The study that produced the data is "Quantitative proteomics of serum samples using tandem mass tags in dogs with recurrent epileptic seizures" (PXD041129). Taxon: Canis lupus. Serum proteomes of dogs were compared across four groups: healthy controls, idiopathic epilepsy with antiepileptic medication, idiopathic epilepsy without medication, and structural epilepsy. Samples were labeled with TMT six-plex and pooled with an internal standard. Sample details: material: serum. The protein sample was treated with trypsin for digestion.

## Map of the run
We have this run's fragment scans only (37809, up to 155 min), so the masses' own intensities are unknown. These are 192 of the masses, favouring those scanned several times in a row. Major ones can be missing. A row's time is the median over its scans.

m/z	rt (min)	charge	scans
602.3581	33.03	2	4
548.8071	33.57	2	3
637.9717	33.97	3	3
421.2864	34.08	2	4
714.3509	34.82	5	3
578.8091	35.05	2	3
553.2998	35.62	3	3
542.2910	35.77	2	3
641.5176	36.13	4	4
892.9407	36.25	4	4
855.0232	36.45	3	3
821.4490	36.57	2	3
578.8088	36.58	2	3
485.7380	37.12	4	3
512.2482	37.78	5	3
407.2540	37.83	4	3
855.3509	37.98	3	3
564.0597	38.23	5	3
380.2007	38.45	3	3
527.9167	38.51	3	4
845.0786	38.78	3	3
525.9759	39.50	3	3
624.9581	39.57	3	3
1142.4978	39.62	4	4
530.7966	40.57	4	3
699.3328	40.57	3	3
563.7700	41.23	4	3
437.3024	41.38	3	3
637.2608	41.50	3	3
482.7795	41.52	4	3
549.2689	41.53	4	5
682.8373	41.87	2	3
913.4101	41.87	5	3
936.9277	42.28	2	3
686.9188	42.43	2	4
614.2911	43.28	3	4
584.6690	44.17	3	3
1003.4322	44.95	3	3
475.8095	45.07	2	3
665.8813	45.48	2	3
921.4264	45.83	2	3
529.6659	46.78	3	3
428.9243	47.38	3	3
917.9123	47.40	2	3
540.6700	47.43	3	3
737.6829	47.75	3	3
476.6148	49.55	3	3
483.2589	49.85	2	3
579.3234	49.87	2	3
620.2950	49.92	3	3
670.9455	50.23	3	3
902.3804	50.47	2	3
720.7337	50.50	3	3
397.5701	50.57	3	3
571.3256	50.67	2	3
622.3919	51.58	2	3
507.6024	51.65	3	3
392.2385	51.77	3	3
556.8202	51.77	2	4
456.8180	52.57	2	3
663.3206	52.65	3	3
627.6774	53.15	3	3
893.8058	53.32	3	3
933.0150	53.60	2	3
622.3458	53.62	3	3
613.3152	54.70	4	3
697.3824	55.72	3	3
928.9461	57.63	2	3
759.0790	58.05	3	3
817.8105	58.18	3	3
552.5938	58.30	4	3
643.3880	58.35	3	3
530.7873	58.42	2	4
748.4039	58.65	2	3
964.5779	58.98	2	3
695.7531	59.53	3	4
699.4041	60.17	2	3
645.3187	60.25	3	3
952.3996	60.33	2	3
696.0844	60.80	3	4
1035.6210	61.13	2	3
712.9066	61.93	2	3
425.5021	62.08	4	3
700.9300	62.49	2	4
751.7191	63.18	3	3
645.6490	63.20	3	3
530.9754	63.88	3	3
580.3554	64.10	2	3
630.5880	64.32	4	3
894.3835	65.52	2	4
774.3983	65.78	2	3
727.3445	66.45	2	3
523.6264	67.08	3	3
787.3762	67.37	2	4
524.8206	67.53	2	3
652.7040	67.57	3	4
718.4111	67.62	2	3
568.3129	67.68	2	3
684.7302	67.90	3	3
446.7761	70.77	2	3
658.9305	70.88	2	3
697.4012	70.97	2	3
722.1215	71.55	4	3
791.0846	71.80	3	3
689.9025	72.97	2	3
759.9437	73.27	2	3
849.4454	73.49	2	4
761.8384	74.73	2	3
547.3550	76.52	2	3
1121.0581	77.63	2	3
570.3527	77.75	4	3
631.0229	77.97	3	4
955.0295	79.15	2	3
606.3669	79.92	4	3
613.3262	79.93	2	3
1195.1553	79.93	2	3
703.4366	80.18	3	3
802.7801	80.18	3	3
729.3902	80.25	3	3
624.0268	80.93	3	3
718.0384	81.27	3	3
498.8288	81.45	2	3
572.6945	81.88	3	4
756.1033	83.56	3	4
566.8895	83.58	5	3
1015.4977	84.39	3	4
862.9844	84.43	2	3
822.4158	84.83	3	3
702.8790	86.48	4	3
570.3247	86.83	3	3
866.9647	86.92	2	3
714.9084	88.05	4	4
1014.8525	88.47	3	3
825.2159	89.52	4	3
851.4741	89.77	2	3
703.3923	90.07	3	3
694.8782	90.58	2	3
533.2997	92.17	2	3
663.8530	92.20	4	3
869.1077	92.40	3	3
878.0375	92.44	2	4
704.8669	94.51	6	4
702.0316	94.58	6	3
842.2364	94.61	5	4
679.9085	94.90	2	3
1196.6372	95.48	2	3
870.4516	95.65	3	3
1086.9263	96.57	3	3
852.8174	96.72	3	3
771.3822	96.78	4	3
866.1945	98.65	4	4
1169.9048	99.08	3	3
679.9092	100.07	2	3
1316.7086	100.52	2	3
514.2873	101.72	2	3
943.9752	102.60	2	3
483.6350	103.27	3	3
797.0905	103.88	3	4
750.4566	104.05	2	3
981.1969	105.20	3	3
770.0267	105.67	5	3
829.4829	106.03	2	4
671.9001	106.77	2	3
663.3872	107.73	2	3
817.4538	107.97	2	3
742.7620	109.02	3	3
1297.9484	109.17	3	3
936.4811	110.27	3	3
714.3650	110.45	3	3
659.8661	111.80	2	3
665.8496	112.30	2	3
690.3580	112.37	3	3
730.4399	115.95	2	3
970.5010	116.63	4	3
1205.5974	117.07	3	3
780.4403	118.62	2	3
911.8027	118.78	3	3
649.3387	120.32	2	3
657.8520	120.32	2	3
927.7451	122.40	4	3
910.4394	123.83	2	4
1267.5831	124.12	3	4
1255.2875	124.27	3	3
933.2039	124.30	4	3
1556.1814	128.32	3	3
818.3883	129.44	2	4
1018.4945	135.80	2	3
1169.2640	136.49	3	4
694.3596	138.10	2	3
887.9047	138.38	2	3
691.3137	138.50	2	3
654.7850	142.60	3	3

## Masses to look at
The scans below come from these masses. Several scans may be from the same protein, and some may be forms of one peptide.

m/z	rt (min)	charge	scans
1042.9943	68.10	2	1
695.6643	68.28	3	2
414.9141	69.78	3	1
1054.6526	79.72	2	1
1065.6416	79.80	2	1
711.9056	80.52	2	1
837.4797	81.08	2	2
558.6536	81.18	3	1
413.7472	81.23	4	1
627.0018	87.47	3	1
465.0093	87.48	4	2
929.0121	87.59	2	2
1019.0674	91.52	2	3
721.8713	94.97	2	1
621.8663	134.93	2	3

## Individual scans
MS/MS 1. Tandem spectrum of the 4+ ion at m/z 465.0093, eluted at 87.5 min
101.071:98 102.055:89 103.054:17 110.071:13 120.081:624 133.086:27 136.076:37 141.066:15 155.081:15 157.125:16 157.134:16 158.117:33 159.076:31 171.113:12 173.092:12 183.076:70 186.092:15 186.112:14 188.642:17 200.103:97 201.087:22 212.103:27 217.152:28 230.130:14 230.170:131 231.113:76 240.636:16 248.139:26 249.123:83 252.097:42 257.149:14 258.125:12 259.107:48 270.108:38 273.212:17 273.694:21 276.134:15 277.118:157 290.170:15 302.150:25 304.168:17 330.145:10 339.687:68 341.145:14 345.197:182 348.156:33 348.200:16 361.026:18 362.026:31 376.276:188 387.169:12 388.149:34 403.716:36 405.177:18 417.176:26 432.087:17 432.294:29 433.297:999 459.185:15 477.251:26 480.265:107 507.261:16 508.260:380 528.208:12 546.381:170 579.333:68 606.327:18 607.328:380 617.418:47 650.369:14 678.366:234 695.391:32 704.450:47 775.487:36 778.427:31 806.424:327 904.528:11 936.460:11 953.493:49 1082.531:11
Best candidate: [+229.1629]-DYVAQFEASALGK[+229.1629] (confidence 99%)
Protein: Apolipoprotein A-I (APOA1, P02648)
Peak annotations: 101.07 is immonium Q | 102.06 is immonium E | 120.08 is immonium F | 136.08 is immonium Y | 141.07 is int AS-18 | 159.08 is int AS | 171.11 is int VA | 173.09 is int EA-28 | 183.08 is int EA-18 | 188.64 is y1^2 | 200.10 is int AQ | 201.09 is int EA | 217.15 is y2^2 | 230.17 is intact tag | 248.14 is int QF-28 | 249.12 is int FE-28 | 259.11 is int FE-18 | 273.69 is y3^2 | 276.13 is int QF | 277.12 is int FE | 330.15 is int FEA-18 | 345.20 is b1 | 348.16 is int FEA | 376.28 is y1 | 387.17 is int QFE-18 | 405.18 is int QFE | 433.30 is y2 | 480.27 is a2 | 508.26 is b2 | 546.38 is y3 | 579.33 is a3 | 607.33 is b3 | 617.42 is y4 | 650.37 is a4 | 678.37 is b4 | 704.45 is y5 | 775.49 is y6 | 778.43 is a5 | 806.42 is b5 | 904.53 is y7 | 936.46 is b6-17 | 953.49 is b6 | 1082.53 is b7

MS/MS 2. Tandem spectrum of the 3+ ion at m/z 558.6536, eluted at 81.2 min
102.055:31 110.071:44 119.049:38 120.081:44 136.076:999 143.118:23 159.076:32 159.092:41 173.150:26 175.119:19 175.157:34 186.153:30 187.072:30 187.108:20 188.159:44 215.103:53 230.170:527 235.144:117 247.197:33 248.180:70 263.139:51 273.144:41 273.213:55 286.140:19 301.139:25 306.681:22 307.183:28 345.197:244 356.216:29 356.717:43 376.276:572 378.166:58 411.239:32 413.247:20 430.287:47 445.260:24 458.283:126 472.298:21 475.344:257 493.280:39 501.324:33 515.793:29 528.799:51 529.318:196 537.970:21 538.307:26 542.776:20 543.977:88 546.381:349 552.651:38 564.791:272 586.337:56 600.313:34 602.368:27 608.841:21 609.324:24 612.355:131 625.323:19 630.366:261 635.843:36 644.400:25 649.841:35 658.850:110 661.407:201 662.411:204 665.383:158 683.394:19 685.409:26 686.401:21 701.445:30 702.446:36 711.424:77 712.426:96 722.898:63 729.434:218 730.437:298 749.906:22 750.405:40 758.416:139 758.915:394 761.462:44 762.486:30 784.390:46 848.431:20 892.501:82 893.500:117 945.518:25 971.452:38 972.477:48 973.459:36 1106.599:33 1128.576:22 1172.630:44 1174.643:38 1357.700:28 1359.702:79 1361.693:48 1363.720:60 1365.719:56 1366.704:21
Best candidate: [+229.1629]-DLATVYVDAVK[+229.1629] + a sodium ion in place of a proton (+21.982 Da) (site open) (confidence 90%)
Protein: Apolipoprotein A-I (APOA1, P02648)
Peak annotations: 136.08 is immonium Y | 230.17 is intact tag | 235.14 is int VY-28 | 263.14 is int VY | 345.20 is b1 | 376.28 is y1 | 430.29 is a2 | 458.28 is b2 | 475.34 is y2 | 501.32 is a3 | 529.32 is b3 | 546.38 is y3 | 552.65 is parent-18^3 | 602.37 is a4 | 608.84 is y9^2 | 612.36 is b4-18 | 630.37 is b4 | 665.38 is y10^2 | 683.39 is y4 | 711.42 is b5-18 | 729.43 is b5 | 892.50 is b6 | 945.52 is y6 | 1128.58 is b8

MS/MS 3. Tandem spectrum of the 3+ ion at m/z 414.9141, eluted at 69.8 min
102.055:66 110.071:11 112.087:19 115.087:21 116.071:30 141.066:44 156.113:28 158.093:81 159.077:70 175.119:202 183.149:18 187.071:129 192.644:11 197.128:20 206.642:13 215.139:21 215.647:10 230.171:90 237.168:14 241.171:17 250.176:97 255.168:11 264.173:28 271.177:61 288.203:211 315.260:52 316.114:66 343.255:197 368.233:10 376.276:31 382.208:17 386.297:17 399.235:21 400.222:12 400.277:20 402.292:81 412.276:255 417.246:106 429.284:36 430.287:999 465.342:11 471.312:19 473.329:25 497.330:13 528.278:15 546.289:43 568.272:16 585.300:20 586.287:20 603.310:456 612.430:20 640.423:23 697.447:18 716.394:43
Best candidate: [+229.1629]-LSPLGEELR (confidence 99%)
Protein: a variant or close relative of Apolipoprotein A-I (APOA1, P02648)
Peak annotations: 102.06 is immonium E | 112.09 is immonium R-17 | 158.09 is y1-17 | 159.08 is int GE-28 | 175.12 is y1 | 187.07 is int GE | 230.17 is intact tag | 271.18 is y2-17 | 288.20 is y2 | 315.26 is a1 | 316.11 is int GEE | 343.26 is b1 | 399.24 is y3-18 | 400.22 is y3-17 | 402.29 is a2 | 412.28 is b2-18 | 417.25 is y3 | 430.29 is b2 | 528.28 is y4-18 | 546.29 is y4 | 585.30 is y5-18 | 586.29 is y5-17 | 603.31 is y5 | 612.43 is a4 | 640.42 is b4 | 697.45 is b5 | 716.39 is y6

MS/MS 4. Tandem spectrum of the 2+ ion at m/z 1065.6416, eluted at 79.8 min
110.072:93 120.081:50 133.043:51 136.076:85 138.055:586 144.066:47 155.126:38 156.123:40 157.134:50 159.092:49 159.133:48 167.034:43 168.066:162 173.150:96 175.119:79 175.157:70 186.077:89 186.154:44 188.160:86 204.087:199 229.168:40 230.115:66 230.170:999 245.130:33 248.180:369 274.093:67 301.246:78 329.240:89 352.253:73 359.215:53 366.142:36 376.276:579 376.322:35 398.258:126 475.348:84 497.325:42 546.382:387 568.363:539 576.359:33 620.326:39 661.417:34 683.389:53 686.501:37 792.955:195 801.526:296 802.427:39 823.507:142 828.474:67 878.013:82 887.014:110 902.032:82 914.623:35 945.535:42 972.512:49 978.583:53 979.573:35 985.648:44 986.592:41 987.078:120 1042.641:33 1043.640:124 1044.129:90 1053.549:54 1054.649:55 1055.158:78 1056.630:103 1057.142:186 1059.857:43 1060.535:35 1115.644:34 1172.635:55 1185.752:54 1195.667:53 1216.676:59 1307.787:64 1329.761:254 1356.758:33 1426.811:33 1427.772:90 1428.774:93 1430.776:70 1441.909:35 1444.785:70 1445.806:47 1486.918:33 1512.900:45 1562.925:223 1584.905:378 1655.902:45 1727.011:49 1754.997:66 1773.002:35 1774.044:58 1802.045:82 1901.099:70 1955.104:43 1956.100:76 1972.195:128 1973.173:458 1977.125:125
Relative to scan 2, the neutral mass is about 456.33 Da heavier. Shared peaks include that scan's y1, y2, y3, y4 and y6. Shifted by that mass: scan 2's b1 to 801.53 (b3 here), b3 to 985.65 (b5 here), b5 to 1185.75 (b7 here), b8 to 1584.91 (b10 here).
Best candidate: [+229.1629]-VK[+229.1629]DLATVYVDAVK[+229.1629] + a sodium ion in place of a proton (+21.982 Da) (site open) (confidence 90%)
Protein: Apolipoprotein A-I (APOA1, P02648)
Peak annotations: 136.08 is immonium Y | 230.17 is intact tag | 301.25 is a1 | 329.24 is b1 | 376.28 is y1 | 475.35 is y2 | 546.38 is y3 | 683.39 is y4 | 686.50 is b2 | 792.96 is b10^2 | 801.53 is b3 | 828.47 is b11^2 | 878.01 is b12^2 | 945.54 is y6 | 985.65 is b5 | 1056.63 is parent-18^2 | 1057.14 is parent-17^2 | 1185.75 is b7 | 1216.68 is y9 | 1329.76 is y10 | 1427.77 is y11-17 | 1428.77 is y11-17 13C | 1444.79 is y11 | 1584.91 is b10 | 1727.01 is a12 | 1755.00 is b12 | 1802.05 is y12

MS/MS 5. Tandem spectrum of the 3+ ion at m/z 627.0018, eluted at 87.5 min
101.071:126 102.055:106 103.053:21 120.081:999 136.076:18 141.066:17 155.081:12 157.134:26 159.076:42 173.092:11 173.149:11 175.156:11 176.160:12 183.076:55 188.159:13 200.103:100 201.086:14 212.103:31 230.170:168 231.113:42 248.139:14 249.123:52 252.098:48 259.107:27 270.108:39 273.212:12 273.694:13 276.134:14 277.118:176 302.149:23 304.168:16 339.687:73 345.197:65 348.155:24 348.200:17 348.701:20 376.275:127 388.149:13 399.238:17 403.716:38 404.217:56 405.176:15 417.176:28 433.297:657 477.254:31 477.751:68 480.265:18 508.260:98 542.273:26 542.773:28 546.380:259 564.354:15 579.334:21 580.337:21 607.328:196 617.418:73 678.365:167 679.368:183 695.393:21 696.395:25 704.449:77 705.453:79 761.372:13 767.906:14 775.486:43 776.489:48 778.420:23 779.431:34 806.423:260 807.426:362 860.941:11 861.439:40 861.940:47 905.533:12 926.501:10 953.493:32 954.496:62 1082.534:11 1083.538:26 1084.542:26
Compared with scan 1, the neutral mass is about 21.98 Da heavier. Recurring here: that scan's b6, y1, y2, y3, y3^2, y4, y5 and y6.
Best candidate: [+229.1629]-DYVAQFEASALGK[+229.1629], carrying a sodium ion in place of a proton (+21.982 Da) at an undetermined site (confidence 90%)
Protein: Apolipoprotein A-I (APOA1, P02648)
Peak annotations: 101.07 is immonium Q | 120.08 is immonium F | 136.08 is immonium Y | 141.07 is int AS-18 | 159.08 is int AS | 200.10 is int AQ | 230.17 is intact tag | 248.14 is int QF-28 | 273.69 is y3^2 | 276.13 is int QF | 345.20 is b1 | 376.28 is y1 | 433.30 is y2 | 480.27 is a2 | 508.26 is b2 | 546.38 is y3 | 579.33 is a3 | 607.33 is b3 | 617.42 is y4 | 678.37 is b4 | 704.45 is y5 | 767.91 is y12^2 | 775.49 is y6 | 806.42 is b5 | 953.49 is b6

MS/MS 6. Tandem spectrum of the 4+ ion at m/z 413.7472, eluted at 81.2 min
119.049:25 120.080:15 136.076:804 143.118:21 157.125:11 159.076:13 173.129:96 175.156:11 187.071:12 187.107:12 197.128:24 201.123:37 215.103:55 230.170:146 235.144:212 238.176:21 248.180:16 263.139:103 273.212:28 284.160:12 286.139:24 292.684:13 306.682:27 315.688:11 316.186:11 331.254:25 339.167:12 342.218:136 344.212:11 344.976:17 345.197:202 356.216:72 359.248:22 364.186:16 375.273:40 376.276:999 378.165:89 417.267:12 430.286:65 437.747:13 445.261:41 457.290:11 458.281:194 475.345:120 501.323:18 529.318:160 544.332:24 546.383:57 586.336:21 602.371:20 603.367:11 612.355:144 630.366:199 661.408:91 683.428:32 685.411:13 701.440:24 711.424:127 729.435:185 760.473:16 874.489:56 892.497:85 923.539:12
Against scan 2, this peptide measures about 21.98 Da lighter. Shared peaks include scan 2's b2, b3, b4, b5, b6, y1, y2 and y3. Moved by the same mass: that scan's y4 to 661.41, y6 to 923.54.
Best candidate: [+229.1629]-DLATVYVDAVK[+229.1629] (confidence 99%)
Protein: Apolipoprotein A-I (APOA1, P02648)
Peak annotations: 136.08 is immonium Y | 159.08 is int DA-28 | 173.13 is int TV-28 | 187.07 is int DA | 187.11 is int VD-28 | 201.12 is int TV | 215.10 is int VD | 230.17 is intact tag | 235.14 is int VY-28 | 238.18 is y2^2 | 263.14 is int VY | 286.14 is int VDA | 345.20 is b1 | 359.25 is y1-17 | 364.19 is int TVY | 376.28 is y1 | 378.17 is int YVD | 430.29 is a2 | 458.28 is b2 | 475.35 is y2 | 501.32 is a3 | 529.32 is b3 | 546.38 is y3 | 602.37 is a4 | 612.36 is b4-18 | 630.37 is b4 | 661.41 is y4 | 701.44 is a5 | 711.42 is b5-18 | 729.44 is b5 | 760.47 is y5 | 874.49 is b6-18 | 892.50 is b6 | 923.54 is y6

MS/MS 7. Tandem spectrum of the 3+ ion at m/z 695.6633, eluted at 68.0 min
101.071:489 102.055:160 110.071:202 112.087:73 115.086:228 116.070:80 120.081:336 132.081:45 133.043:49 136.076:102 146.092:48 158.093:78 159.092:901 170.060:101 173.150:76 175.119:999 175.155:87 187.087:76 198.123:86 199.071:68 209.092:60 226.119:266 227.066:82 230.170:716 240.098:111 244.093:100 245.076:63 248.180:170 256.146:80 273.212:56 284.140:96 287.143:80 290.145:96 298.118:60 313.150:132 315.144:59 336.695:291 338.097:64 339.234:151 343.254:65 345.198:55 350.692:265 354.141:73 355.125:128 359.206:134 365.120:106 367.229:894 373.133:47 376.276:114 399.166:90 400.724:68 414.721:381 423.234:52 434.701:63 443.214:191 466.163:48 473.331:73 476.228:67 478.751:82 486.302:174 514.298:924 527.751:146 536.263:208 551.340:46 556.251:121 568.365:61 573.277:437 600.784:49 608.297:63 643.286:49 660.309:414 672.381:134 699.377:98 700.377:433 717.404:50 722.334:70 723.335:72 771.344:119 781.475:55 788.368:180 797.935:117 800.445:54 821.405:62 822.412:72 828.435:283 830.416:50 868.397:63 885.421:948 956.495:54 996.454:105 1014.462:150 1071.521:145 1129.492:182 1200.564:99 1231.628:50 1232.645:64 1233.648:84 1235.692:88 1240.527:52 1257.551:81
Best candidate: [+229.1629]-HFWQQDEPQSPWDR (confidence 99%)
Protein: Apolipoprotein A-I (APOA1, P02648)
Peak annotations: 101.07 is immonium Q | 102.06 is immonium E | 110.07 is immonium H | 112.09 is immonium R-17 | 120.08 is immonium F | 158.09 is y1-17 | 159.09 is immonium W | 175.12 is y1 | 198.12 is int PQ-28 | 226.12 is int PQ | 227.07 is int DE-18 | 230.17 is intact tag | 244.09 is int QD | 245.08 is int DE | 256.15 is int PW-28 | 284.14 is int PW | 287.14 is y4^2 | 290.15 is y2 | 313.15 is int PQS | 315.14 is int WQ | 339.23 is a1 | 350.69 is b3^2 | 355.13 is int QDE-18 | 367.23 is b1 | 373.13 is int QDE | 399.17 is int PWD | 414.72 is b4^2 | 434.70 is y7-17^2 | 443.21 is y7^2 | 476.23 is y3 | 478.75 is b5^2 | 486.30 is a2 | 514.30 is b2 | 527.75 is b6-17^2 | 536.26 is b6^2 | 556.25 is y4-17 | 573.28 is y4 | 600.78 is b7^2 | 643.29 is y5-17 | 660.31 is y5 | 672.38 is a3 | 700.38 is b3 | 771.34 is y6-17 | 788.37 is y6 | 800.45 is a4 | 828.44 is b4 | 868.40 is y7-17 | 885.42 is y7 | 956.50 is b5 | 996.45 is y8-18 | 1014.46 is y8 | 1071.52 is b6 | 1129.49 is y9 | 1200.56 is b7 | 1240.53 is y10-17 | 1257.55 is y10

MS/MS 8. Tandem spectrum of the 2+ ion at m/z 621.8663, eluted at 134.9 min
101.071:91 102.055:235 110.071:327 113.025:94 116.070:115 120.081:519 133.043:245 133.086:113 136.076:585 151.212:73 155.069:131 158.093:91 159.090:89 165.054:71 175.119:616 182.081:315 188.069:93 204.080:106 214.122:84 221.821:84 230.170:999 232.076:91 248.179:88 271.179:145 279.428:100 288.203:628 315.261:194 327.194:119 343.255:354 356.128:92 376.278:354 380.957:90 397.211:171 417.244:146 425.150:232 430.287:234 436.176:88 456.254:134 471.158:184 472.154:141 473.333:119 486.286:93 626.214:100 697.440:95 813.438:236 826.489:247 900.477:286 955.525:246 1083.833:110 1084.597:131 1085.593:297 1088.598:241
Same neutral mass as scan 3, in a different charge state, but 65 min later. The peaks in common include that scan's b1, b2, b5, y1, y2 and y3.
Best candidate: [+229.1629]-LSPLGEELR (confidence 99%)
Protein: a variant or close relative of Apolipoprotein A-I (APOA1, P02648)
Peak annotations: 102.06 is immonium E | 158.09 is y1-17 | 175.12 is y1 | 230.17 is intact tag | 271.18 is y2-17 | 288.20 is y2 | 315.26 is a1 | 343.26 is b1 | 417.24 is y3 | 430.29 is b2 | 697.44 is b5 | 813.44 is y7 | 826.49 is b6 | 900.48 is y8 | 955.53 is b7

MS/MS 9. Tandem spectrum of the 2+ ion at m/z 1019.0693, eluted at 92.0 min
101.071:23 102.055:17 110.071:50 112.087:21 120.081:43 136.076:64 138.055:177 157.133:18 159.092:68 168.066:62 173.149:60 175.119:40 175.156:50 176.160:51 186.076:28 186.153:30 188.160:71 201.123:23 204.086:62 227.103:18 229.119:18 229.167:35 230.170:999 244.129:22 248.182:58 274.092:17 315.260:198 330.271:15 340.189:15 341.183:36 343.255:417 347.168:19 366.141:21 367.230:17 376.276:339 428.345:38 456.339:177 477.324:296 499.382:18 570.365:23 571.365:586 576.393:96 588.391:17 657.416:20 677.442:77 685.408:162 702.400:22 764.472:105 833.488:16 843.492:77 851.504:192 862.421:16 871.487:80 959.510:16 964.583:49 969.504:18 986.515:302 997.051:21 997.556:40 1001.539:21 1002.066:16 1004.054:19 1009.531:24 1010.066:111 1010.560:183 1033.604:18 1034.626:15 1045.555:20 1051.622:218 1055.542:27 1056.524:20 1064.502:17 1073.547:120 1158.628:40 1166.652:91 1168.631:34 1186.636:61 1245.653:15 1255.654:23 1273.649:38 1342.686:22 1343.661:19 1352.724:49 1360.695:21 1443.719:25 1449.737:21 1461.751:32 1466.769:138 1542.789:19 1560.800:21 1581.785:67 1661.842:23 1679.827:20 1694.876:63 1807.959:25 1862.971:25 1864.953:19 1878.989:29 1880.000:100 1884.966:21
Best candidate: [+229.1629]-LLDNWDSLSSTVTK[+229.1629] (confidence 99%)
Protein: Apolipoprotein A-I (APOA1, P02648)
Peak annotations: 159.09 is immonium W | 201.12 is int SL | 229.12 is int LD | 230.17 is intact tag | 315.26 is a1 | 343.26 is b1 | 376.28 is y1 | 428.35 is a2 | 456.34 is b2 | 477.32 is y2 | 571.37 is b3 | 576.39 is y3 | 657.42 is a4 | 677.44 is y4 | 685.41 is b4 | 764.47 is y5 | 833.49 is y6-18 | 843.49 is a5 | 851.50 is y6 | 871.49 is b5 | 964.58 is y7 | 986.52 is b6 | 1010.07 is parent-18^2 | 1010.56 is parent-17^2 | 1033.60 is y8-18 | 1045.56 is a7 | 1051.62 is y8 | 1055.54 is b7-18 | 1056.52 is b7-17 | 1073.55 is b7 | 1158.63 is a8 | 1166.65 is y9 | 1186.64 is b8 | 1255.65 is b9-18 | 1342.69 is b10-18 | 1343.66 is b10-17 | 1352.72 is y10 | 1360.70 is b10 | 1449.74 is y11-17 | 1461.75 is b11 | 1466.77 is y11 | 1542.79 is b12-18 | 1560.80 is b12 | 1581.79 is y12 | 1694.88 is y13

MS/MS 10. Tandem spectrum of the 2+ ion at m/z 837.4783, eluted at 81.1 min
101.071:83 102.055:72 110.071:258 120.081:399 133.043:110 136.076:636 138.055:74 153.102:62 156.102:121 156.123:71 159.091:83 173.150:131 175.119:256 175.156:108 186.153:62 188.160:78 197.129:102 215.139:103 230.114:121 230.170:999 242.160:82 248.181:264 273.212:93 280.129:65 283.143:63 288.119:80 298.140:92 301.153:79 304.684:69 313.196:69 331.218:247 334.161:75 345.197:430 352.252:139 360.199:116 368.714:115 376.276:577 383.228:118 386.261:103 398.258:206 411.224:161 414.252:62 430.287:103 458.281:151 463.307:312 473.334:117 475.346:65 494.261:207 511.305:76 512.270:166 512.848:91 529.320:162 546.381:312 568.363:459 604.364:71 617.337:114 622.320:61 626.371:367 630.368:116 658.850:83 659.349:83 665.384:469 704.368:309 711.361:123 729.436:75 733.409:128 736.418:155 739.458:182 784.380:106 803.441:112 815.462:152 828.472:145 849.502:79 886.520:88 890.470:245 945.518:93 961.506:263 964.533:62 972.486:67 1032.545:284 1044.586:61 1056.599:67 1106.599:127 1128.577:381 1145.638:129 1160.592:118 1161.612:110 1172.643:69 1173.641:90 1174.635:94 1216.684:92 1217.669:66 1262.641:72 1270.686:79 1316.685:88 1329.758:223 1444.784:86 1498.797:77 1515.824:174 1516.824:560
The same neutral mass as scan 2, in a different charge state and at about the same time. Shared peaks include that scan's b4, b5, b8, y1, y2, y3, y6 and y10^2.
Best candidate: [+229.1629]-DLATVYVDAVK[+229.1629] with a sodium ion in place of a proton (+21.982 Da) (unlocalised) (confidence 90%)
Protein: Apolipoprotein A-I (APOA1, P02648)
Peak annotations: 136.08 is immonium Y | 230.17 is intact tag | 345.20 is b1 | 376.28 is y1 | 430.29 is a2 | 458.28 is b2 | 475.35 is y2 | 511.31 is b3-18 | 529.32 is b3 | 546.38 is y3 | 630.37 is b4 | 665.38 is y10^2 | 729.44 is b5 | 828.47 is parent-18^2 | 945.52 is y6 | 1044.59 is y7 | 1128.58 is b8 | 1145.64 is y8 | 1216.68 is y9 | 1329.76 is y10

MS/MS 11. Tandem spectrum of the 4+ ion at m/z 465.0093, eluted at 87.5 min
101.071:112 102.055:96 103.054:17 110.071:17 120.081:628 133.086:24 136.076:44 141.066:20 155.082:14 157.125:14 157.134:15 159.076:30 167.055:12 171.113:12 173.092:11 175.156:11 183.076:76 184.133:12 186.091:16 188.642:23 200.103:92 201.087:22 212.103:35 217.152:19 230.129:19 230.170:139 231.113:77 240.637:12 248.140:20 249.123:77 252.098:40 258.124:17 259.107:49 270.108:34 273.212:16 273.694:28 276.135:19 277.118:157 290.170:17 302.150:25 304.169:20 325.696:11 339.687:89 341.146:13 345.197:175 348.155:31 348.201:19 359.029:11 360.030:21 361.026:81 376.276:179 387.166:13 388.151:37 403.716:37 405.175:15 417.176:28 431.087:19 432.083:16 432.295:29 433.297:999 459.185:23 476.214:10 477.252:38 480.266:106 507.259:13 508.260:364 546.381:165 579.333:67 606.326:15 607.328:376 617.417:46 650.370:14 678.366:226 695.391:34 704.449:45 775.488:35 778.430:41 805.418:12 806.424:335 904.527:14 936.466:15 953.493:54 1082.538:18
Same precursor as scan 1 and at about the same time. The peaks in common include that scan's y2, y2^2, y3, y3^2, y4, y5, y6 and y7.
Best candidate: [+229.1629]-DYVAQFEASALGK[+229.1629] (confidence 99%)
Protein: Apolipoprotein A-I (APOA1, P02648)
Peak annotations: 101.07 is immonium Q | 102.06 is immonium E | 120.08 is immonium F | 136.08 is immonium Y | 141.07 is int AS-18 | 159.08 is int AS | 171.11 is int VA | 173.09 is int EA-28 | 183.08 is int EA-18 | 188.64 is y1^2 | 200.10 is int AQ | 201.09 is int EA | 217.15 is y2^2 | 230.17 is intact tag | 248.14 is int QF-28 | 249.12 is int FE-28 | 259.11 is int FE-18 | 273.69 is y3^2 | 276.14 is int QF | 277.12 is int FE | 345.20 is b1 | 348.16 is int FEA | 376.28 is y1 | 387.17 is int QFE-18 | 405.18 is int QFE | 433.30 is y2 | 476.21 is int AQFE | 480.27 is a2 | 508.26 is b2 | 546.38 is y3 | 579.33 is a3 | 607.33 is b3 | 617.42 is y4 | 650.37 is a4 | 678.37 is b4 | 704.45 is y5 | 775.49 is y6 | 778.43 is a5 | 806.42 is b5 | 904.53 is y7 | 936.47 is b6-17 | 953.49 is b6 | 1082.54 is b7

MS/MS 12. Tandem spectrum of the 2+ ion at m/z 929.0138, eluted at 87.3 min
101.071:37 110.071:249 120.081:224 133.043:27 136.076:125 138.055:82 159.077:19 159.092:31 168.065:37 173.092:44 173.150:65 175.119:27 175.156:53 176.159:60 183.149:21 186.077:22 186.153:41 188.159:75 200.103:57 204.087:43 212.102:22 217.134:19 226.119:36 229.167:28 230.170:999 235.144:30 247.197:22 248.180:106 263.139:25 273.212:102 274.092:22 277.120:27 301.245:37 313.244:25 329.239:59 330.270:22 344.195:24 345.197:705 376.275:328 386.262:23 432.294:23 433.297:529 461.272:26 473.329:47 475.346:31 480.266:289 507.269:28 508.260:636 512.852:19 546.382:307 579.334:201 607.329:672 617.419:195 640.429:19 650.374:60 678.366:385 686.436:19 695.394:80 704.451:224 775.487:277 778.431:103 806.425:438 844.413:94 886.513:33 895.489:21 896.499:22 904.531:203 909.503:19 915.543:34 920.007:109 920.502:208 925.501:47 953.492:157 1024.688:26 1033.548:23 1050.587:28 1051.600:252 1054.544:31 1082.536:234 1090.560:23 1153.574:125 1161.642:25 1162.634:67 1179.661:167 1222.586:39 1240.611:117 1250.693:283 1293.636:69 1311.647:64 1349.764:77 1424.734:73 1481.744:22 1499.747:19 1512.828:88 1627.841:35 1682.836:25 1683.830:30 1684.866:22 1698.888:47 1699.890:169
Same neutral mass as scan 1, at another charge and at about the same time. The peaks in common include scan 1's b7, y1, y2, y3, y4, y5, y6 and y7.
Best candidate: [+229.1629]-DYVAQFEASALGK[+229.1629] (confidence 99%)
Protein: Apolipoprotein A-I (APOA1, P02648)
Peak annotations: 101.07 is immonium Q | 120.08 is immonium F | 136.08 is immonium Y | 159.08 is int AS | 200.10 is int AQ | 230.17 is intact tag | 235.14 is int YV-28 | 263.14 is int YV | 277.12 is int FE | 345.20 is b1 | 376.28 is y1 | 433.30 is y2 | 480.27 is a2 | 508.26 is b2 | 546.38 is y3 | 579.33 is a3 | 607.33 is b3 | 617.42 is y4 | 650.37 is a4 | 678.37 is b4 | 686.44 is y5-18 | 704.45 is y5 | 775.49 is y6 | 778.43 is a5 | 806.43 is b5 | 886.51 is y7-18 | 904.53 is y7 | 920.01 is parent-18^2 | 920.50 is parent-17^2 | 925.50 is a6 | 953.49 is b6 | 1051.60 is y8 | 1054.54 is a7 | 1082.54 is b7 | 1153.57 is b8 | 1161.64 is y9-18 | 1162.63 is y9-17 | 1179.66 is y9 | 1222.59 is b9-18 | 1240.61 is b9 | 1250.69 is y10 | 1293.64 is b10-18 | 1311.65 is b10 | 1349.76 is y11 | 1424.73 is b11 | 1481.74 is b12 | 1512.83 is y12

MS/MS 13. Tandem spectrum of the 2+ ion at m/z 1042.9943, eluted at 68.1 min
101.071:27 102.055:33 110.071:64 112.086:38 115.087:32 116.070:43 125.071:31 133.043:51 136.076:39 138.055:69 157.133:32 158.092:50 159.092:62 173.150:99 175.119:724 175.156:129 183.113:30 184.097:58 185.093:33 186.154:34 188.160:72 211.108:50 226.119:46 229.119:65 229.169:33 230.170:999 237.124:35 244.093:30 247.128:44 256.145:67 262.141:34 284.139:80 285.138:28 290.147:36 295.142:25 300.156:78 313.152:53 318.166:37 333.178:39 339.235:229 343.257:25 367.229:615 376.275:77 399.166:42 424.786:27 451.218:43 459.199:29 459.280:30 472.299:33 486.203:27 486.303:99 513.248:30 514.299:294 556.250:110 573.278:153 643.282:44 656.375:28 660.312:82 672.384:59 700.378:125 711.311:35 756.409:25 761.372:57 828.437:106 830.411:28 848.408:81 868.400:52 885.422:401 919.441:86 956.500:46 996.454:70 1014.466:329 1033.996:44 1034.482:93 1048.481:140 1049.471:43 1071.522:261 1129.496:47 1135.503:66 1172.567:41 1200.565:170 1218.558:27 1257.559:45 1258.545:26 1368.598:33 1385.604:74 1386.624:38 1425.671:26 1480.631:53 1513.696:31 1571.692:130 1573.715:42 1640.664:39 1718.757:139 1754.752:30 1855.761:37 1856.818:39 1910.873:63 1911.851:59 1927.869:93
The same neutral mass as scan 7, at another charge and at about the same time. Recurring here: that scan's y1, y2, y4, y5, y7, y8, y9 and y10.
Best candidate: [+229.1629]-HFWQQDEPQSPWDR (confidence 99%)
Protein: Apolipoprotein A-I (APOA1, P02648)
Peak annotations: 101.07 is immonium Q | 102.06 is immonium E | 110.07 is immonium H | 112.09 is immonium R-17 | 158.09 is y1-17 | 159.09 is immonium W | 175.12 is y1 | 185.09 is int SP | 226.12 is int PQ | 230.17 is intact tag | 244.09 is int QD | 256.15 is int PW-28 | 284.14 is int PW | 290.15 is y2 | 295.14 is int PQS-18 | 313.15 is int PQS | 339.24 is a1 | 367.23 is b1 | 399.17 is int PWD | 459.20 is y3-17 | 486.20 is int SPWD | 486.30 is a2 | 514.30 is b2 | 556.25 is y4-17 | 573.28 is y4 | 643.28 is y5-17 | 660.31 is y5 | 672.38 is a3 | 700.38 is b3 | 711.31 is int PQSPWD | 828.44 is b4 | 868.40 is y7-17 | 885.42 is y7 | 956.50 is b5 | 996.45 is y8-18 | 1014.47 is y8 | 1034.00 is parent-18^2 | 1034.48 is parent-17^2 | 1071.52 is b6 | 1129.50 is y9 | 1172.57 is a7 | 1200.57 is b7 | 1257.56 is y10 | 1385.60 is y11 | 1425.67 is b9 | 1571.69 is y12 | 1718.76 is y13 | 1910.87 is b13

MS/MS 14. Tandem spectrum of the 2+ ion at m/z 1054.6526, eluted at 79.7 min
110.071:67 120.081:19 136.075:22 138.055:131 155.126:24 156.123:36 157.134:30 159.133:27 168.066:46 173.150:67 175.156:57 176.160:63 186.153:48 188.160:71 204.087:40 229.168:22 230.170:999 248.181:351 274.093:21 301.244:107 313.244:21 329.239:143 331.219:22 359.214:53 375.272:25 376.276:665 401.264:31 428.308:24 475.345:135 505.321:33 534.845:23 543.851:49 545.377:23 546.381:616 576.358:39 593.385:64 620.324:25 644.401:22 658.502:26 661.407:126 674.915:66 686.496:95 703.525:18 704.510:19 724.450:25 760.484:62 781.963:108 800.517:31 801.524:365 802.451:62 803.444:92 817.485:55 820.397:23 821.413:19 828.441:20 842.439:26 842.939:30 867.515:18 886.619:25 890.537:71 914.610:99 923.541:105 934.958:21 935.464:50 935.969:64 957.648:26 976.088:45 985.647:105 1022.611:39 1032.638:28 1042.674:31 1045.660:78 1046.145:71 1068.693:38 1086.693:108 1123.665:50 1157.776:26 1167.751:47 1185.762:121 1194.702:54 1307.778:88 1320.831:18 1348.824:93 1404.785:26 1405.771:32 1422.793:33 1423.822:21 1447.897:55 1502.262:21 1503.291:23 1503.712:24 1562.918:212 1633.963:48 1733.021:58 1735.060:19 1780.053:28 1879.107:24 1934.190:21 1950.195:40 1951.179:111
Compared with scan 4, the neutral mass is about 21.98 Da lighter. Shared peaks include scan 4's b1, b2, b3, b5, b7, y1, y2 and y3. Shifted by that mass, divided by the ion's charge: that scan's b10 to 1562.92, b10^2 to 781.96, b11^2 to 817.49, b12 to 1733.02, y4 to 661.41.
Best candidate: [+229.1629]-VK[+229.1629]DLATVYVDAVK[+229.1629] (confidence 99%)
Protein: Apolipoprotein A-I (APOA1, P02648)
Peak annotations: 136.08 is immonium Y | 230.17 is intact tag | 301.24 is a1 | 329.24 is b1 | 376.28 is y1 | 475.35 is y2 | 534.85 is b6-18^2 | 543.85 is b6^2 | 546.38 is y3 | 593.39 is b7^2 | 658.50 is a2 | 661.41 is y4 | 674.92 is b8^2 | 686.50 is b2 | 724.45 is b9^2 | 760.48 is y5 | 781.96 is b10^2 | 801.52 is b3 | 817.49 is b11^2 | 886.62 is a4 | 890.54 is y12^2 | 914.61 is b4 | 923.54 is y6 | 957.65 is a5 | 985.65 is b5 | 1022.61 is y7 | 1046.15 is parent-17^2 | 1068.69 is b6-18 | 1086.69 is b6 | 1123.67 is y8 | 1167.75 is b7-18 | 1185.76 is b7 | 1194.70 is y9 | 1307.78 is y10 | 1320.83 is a8 | 1348.82 is b8 | 1404.79 is y11-18 | 1405.77 is y11-17 | 1422.79 is y11 | 1447.90 is b9 | 1562.92 is b10 | 1633.96 is b11 | 1733.02 is b12 | 1780.05 is y12

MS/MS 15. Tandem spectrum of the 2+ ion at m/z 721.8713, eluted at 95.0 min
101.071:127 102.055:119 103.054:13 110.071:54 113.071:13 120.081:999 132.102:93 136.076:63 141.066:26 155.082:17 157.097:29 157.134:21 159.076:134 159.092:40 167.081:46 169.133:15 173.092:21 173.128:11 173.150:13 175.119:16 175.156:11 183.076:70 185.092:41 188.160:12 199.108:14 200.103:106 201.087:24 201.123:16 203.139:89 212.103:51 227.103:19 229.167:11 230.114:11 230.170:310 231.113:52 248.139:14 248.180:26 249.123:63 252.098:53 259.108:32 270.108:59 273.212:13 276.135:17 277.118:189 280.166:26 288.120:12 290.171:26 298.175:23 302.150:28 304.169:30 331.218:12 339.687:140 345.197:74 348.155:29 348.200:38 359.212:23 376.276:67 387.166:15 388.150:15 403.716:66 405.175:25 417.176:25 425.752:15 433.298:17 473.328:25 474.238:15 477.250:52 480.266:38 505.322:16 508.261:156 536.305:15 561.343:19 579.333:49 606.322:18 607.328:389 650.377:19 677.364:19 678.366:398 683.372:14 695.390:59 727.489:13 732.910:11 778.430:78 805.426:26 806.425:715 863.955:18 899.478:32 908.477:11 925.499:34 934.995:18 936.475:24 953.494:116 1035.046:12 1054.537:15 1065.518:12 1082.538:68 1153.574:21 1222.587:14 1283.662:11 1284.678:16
Compared with scan 1, this peptide measures about 414.28 Da lighter. Recurring here: scan 1's b1, b2, b3, b4, b5, b6 and b7. Moved by the same mass: that scan's y3 to 132.10 (y1 here), y4 to 203.14 (y2 here), y5 to 290.17 (y3 here).
Best candidate: [+229.1629]-DYVAQFEASAL (confidence 99%)
Protein: Apolipoprotein A-I (APOA1, P02648)
Peak annotations: 101.07 is immonium Q | 102.06 is immonium E | 120.08 is immonium F | 132.10 is y1 | 136.08 is immonium Y | 141.07 is int AS-18 | 159.08 is int AS | 173.09 is int EA-28 | 183.08 is int EA-18 | 200.10 is int AQ | 201.09 is int EA | 203.14 is y2 | 212.10 is int ASA-18 | 230.11 is int ASA | 230.17 is intact tag | 248.14 is int QF-28 | 249.12 is int FE-28 | 259.11 is int FE-18 | 270.11 is int EAS-18 | 276.14 is int QF | 277.12 is int FE | 288.12 is int EAS | 290.17 is y3 | 345.20 is b1 | 348.16 is int FEA | 387.17 is int QFE-18 | 405.18 is int QFE | 480.27 is a2 | 508.26 is b2 | 579.33 is a3 | 607.33 is b3 | 678.37 is b4 | 778.43 is a5 | 806.43 is b5 | 925.50 is a6 | 936.48 is b6-17 | 953.49 is b6 | 1054.54 is a7 | 1065.52 is b7-17 | 1082.54 is b7 | 1153.57 is b8 | 1222.59 is b9-18

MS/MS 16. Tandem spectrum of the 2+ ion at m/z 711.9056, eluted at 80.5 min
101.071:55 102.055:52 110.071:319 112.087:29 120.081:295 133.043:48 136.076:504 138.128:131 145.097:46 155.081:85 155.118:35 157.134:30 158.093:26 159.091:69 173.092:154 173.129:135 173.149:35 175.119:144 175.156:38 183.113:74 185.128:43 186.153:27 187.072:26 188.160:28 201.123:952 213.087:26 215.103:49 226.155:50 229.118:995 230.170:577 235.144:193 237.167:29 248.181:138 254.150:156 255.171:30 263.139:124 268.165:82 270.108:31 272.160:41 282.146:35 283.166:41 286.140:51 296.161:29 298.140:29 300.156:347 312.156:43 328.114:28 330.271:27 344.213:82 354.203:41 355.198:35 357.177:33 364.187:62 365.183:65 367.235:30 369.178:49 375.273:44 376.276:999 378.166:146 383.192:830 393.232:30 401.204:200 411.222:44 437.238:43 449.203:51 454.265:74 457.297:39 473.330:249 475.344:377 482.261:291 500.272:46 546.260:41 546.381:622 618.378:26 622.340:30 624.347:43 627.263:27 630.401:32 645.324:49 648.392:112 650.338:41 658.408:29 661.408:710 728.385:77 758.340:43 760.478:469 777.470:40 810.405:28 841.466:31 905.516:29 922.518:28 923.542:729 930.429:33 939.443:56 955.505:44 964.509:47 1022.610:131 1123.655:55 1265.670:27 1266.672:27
Against scan 6, the neutral mass is about 229.16 Da lighter. The peaks in common include scan 6's y1, y2, y3, y4, y5 and y6. Moved by the same mass: that scan's b2 to 229.12, b3 to 300.16, b4 to 401.20, b5 to 500.27.
Best candidate: DLATVYVDAVK[+229.1629] (confidence 99%)
Protein: Apolipoprotein A-I (APOA1, P02648)
Peak annotations: 136.08 is immonium Y | 145.10 is int AT-28 | 155.08 is int AT-18 | 157.13 is int LA-28 | 173.09 is int AT | 185.13 is int LA | 187.07 is int DA | 201.12 is a2 | 215.10 is int VD | 229.12 is b2 | 230.17 is intact tag | 235.14 is int VY-28 | 263.14 is int VY | 272.16 is a3 | 282.15 is b3-18 | 286.14 is int VDA | 300.16 is b3 | 364.19 is int TVY | 376.28 is y1 | 378.17 is int YVD | 383.19 is b4-18 | 401.20 is b4 | 449.20 is int YVDA | 475.34 is y2 | 482.26 is b5-18 | 500.27 is b5 | 546.38 is y3 | 645.32 is b6-18 | 661.41 is y4 | 760.48 is y5 | 923.54 is y6 | 1022.61 is y7 | 1123.66 is y8

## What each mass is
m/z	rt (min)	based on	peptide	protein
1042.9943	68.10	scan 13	[+229.1629]-HFWQQDEPQSPWDR	APOA1
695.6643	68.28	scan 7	[+229.1629]-HFWQQDEPQSPWDR	APOA1
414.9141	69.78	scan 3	[+229.1629]-LSPLGEELR	a variant or close relative of APOA1
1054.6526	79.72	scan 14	[+229.1629]-VK[+229.1629]DLATVYVDAVK[+229.1629]	APOA1
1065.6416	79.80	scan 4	[+229.1629]-VK[+229.1629]DLATVYVDAVK[+229.1629] + a sodium ion in place of a proton (+21.982 Da) (site open)	APOA1
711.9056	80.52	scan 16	DLATVYVDAVK[+229.1629]	APOA1
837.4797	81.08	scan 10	[+229.1629]-DLATVYVDAVK[+229.1629] plus a sodium ion in place of a proton (+21.982 Da), site not determined	APOA1
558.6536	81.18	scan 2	[+229.1629]-DLATVYVDAVK[+229.1629], carrying a sodium ion in place of a proton (+21.982 Da) at an undetermined site	APOA1
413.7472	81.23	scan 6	[+229.1629]-DLATVYVDAVK[+229.1629]	APOA1
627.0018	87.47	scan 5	[+229.1629]-DYVAQFEASALGK[+229.1629] and a sodium ion in place of a proton (+21.982 Da), position not fixed by the fragments	APOA1
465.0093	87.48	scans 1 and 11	[+229.1629]-DYVAQFEASALGK[+229.1629]	APOA1
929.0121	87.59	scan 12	[+229.1629]-DYVAQFEASALGK[+229.1629]	APOA1
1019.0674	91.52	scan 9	[+229.1629]-LLDNWDSLSSTVTK[+229.1629]	APOA1
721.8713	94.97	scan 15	[+229.1629]-DYVAQFEASAL	APOA1
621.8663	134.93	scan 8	[+229.1629]-LSPLGEELR	a variant or close relative of APOA1

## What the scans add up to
- Scans 1, 2, 3, 4, 5, 6, 7, 8, 9, 10, 11, 12, 13, 14, 15 and 16: 7 peptides of Apolipoprotein A-I (APOA1, P02648) or of its close relatives.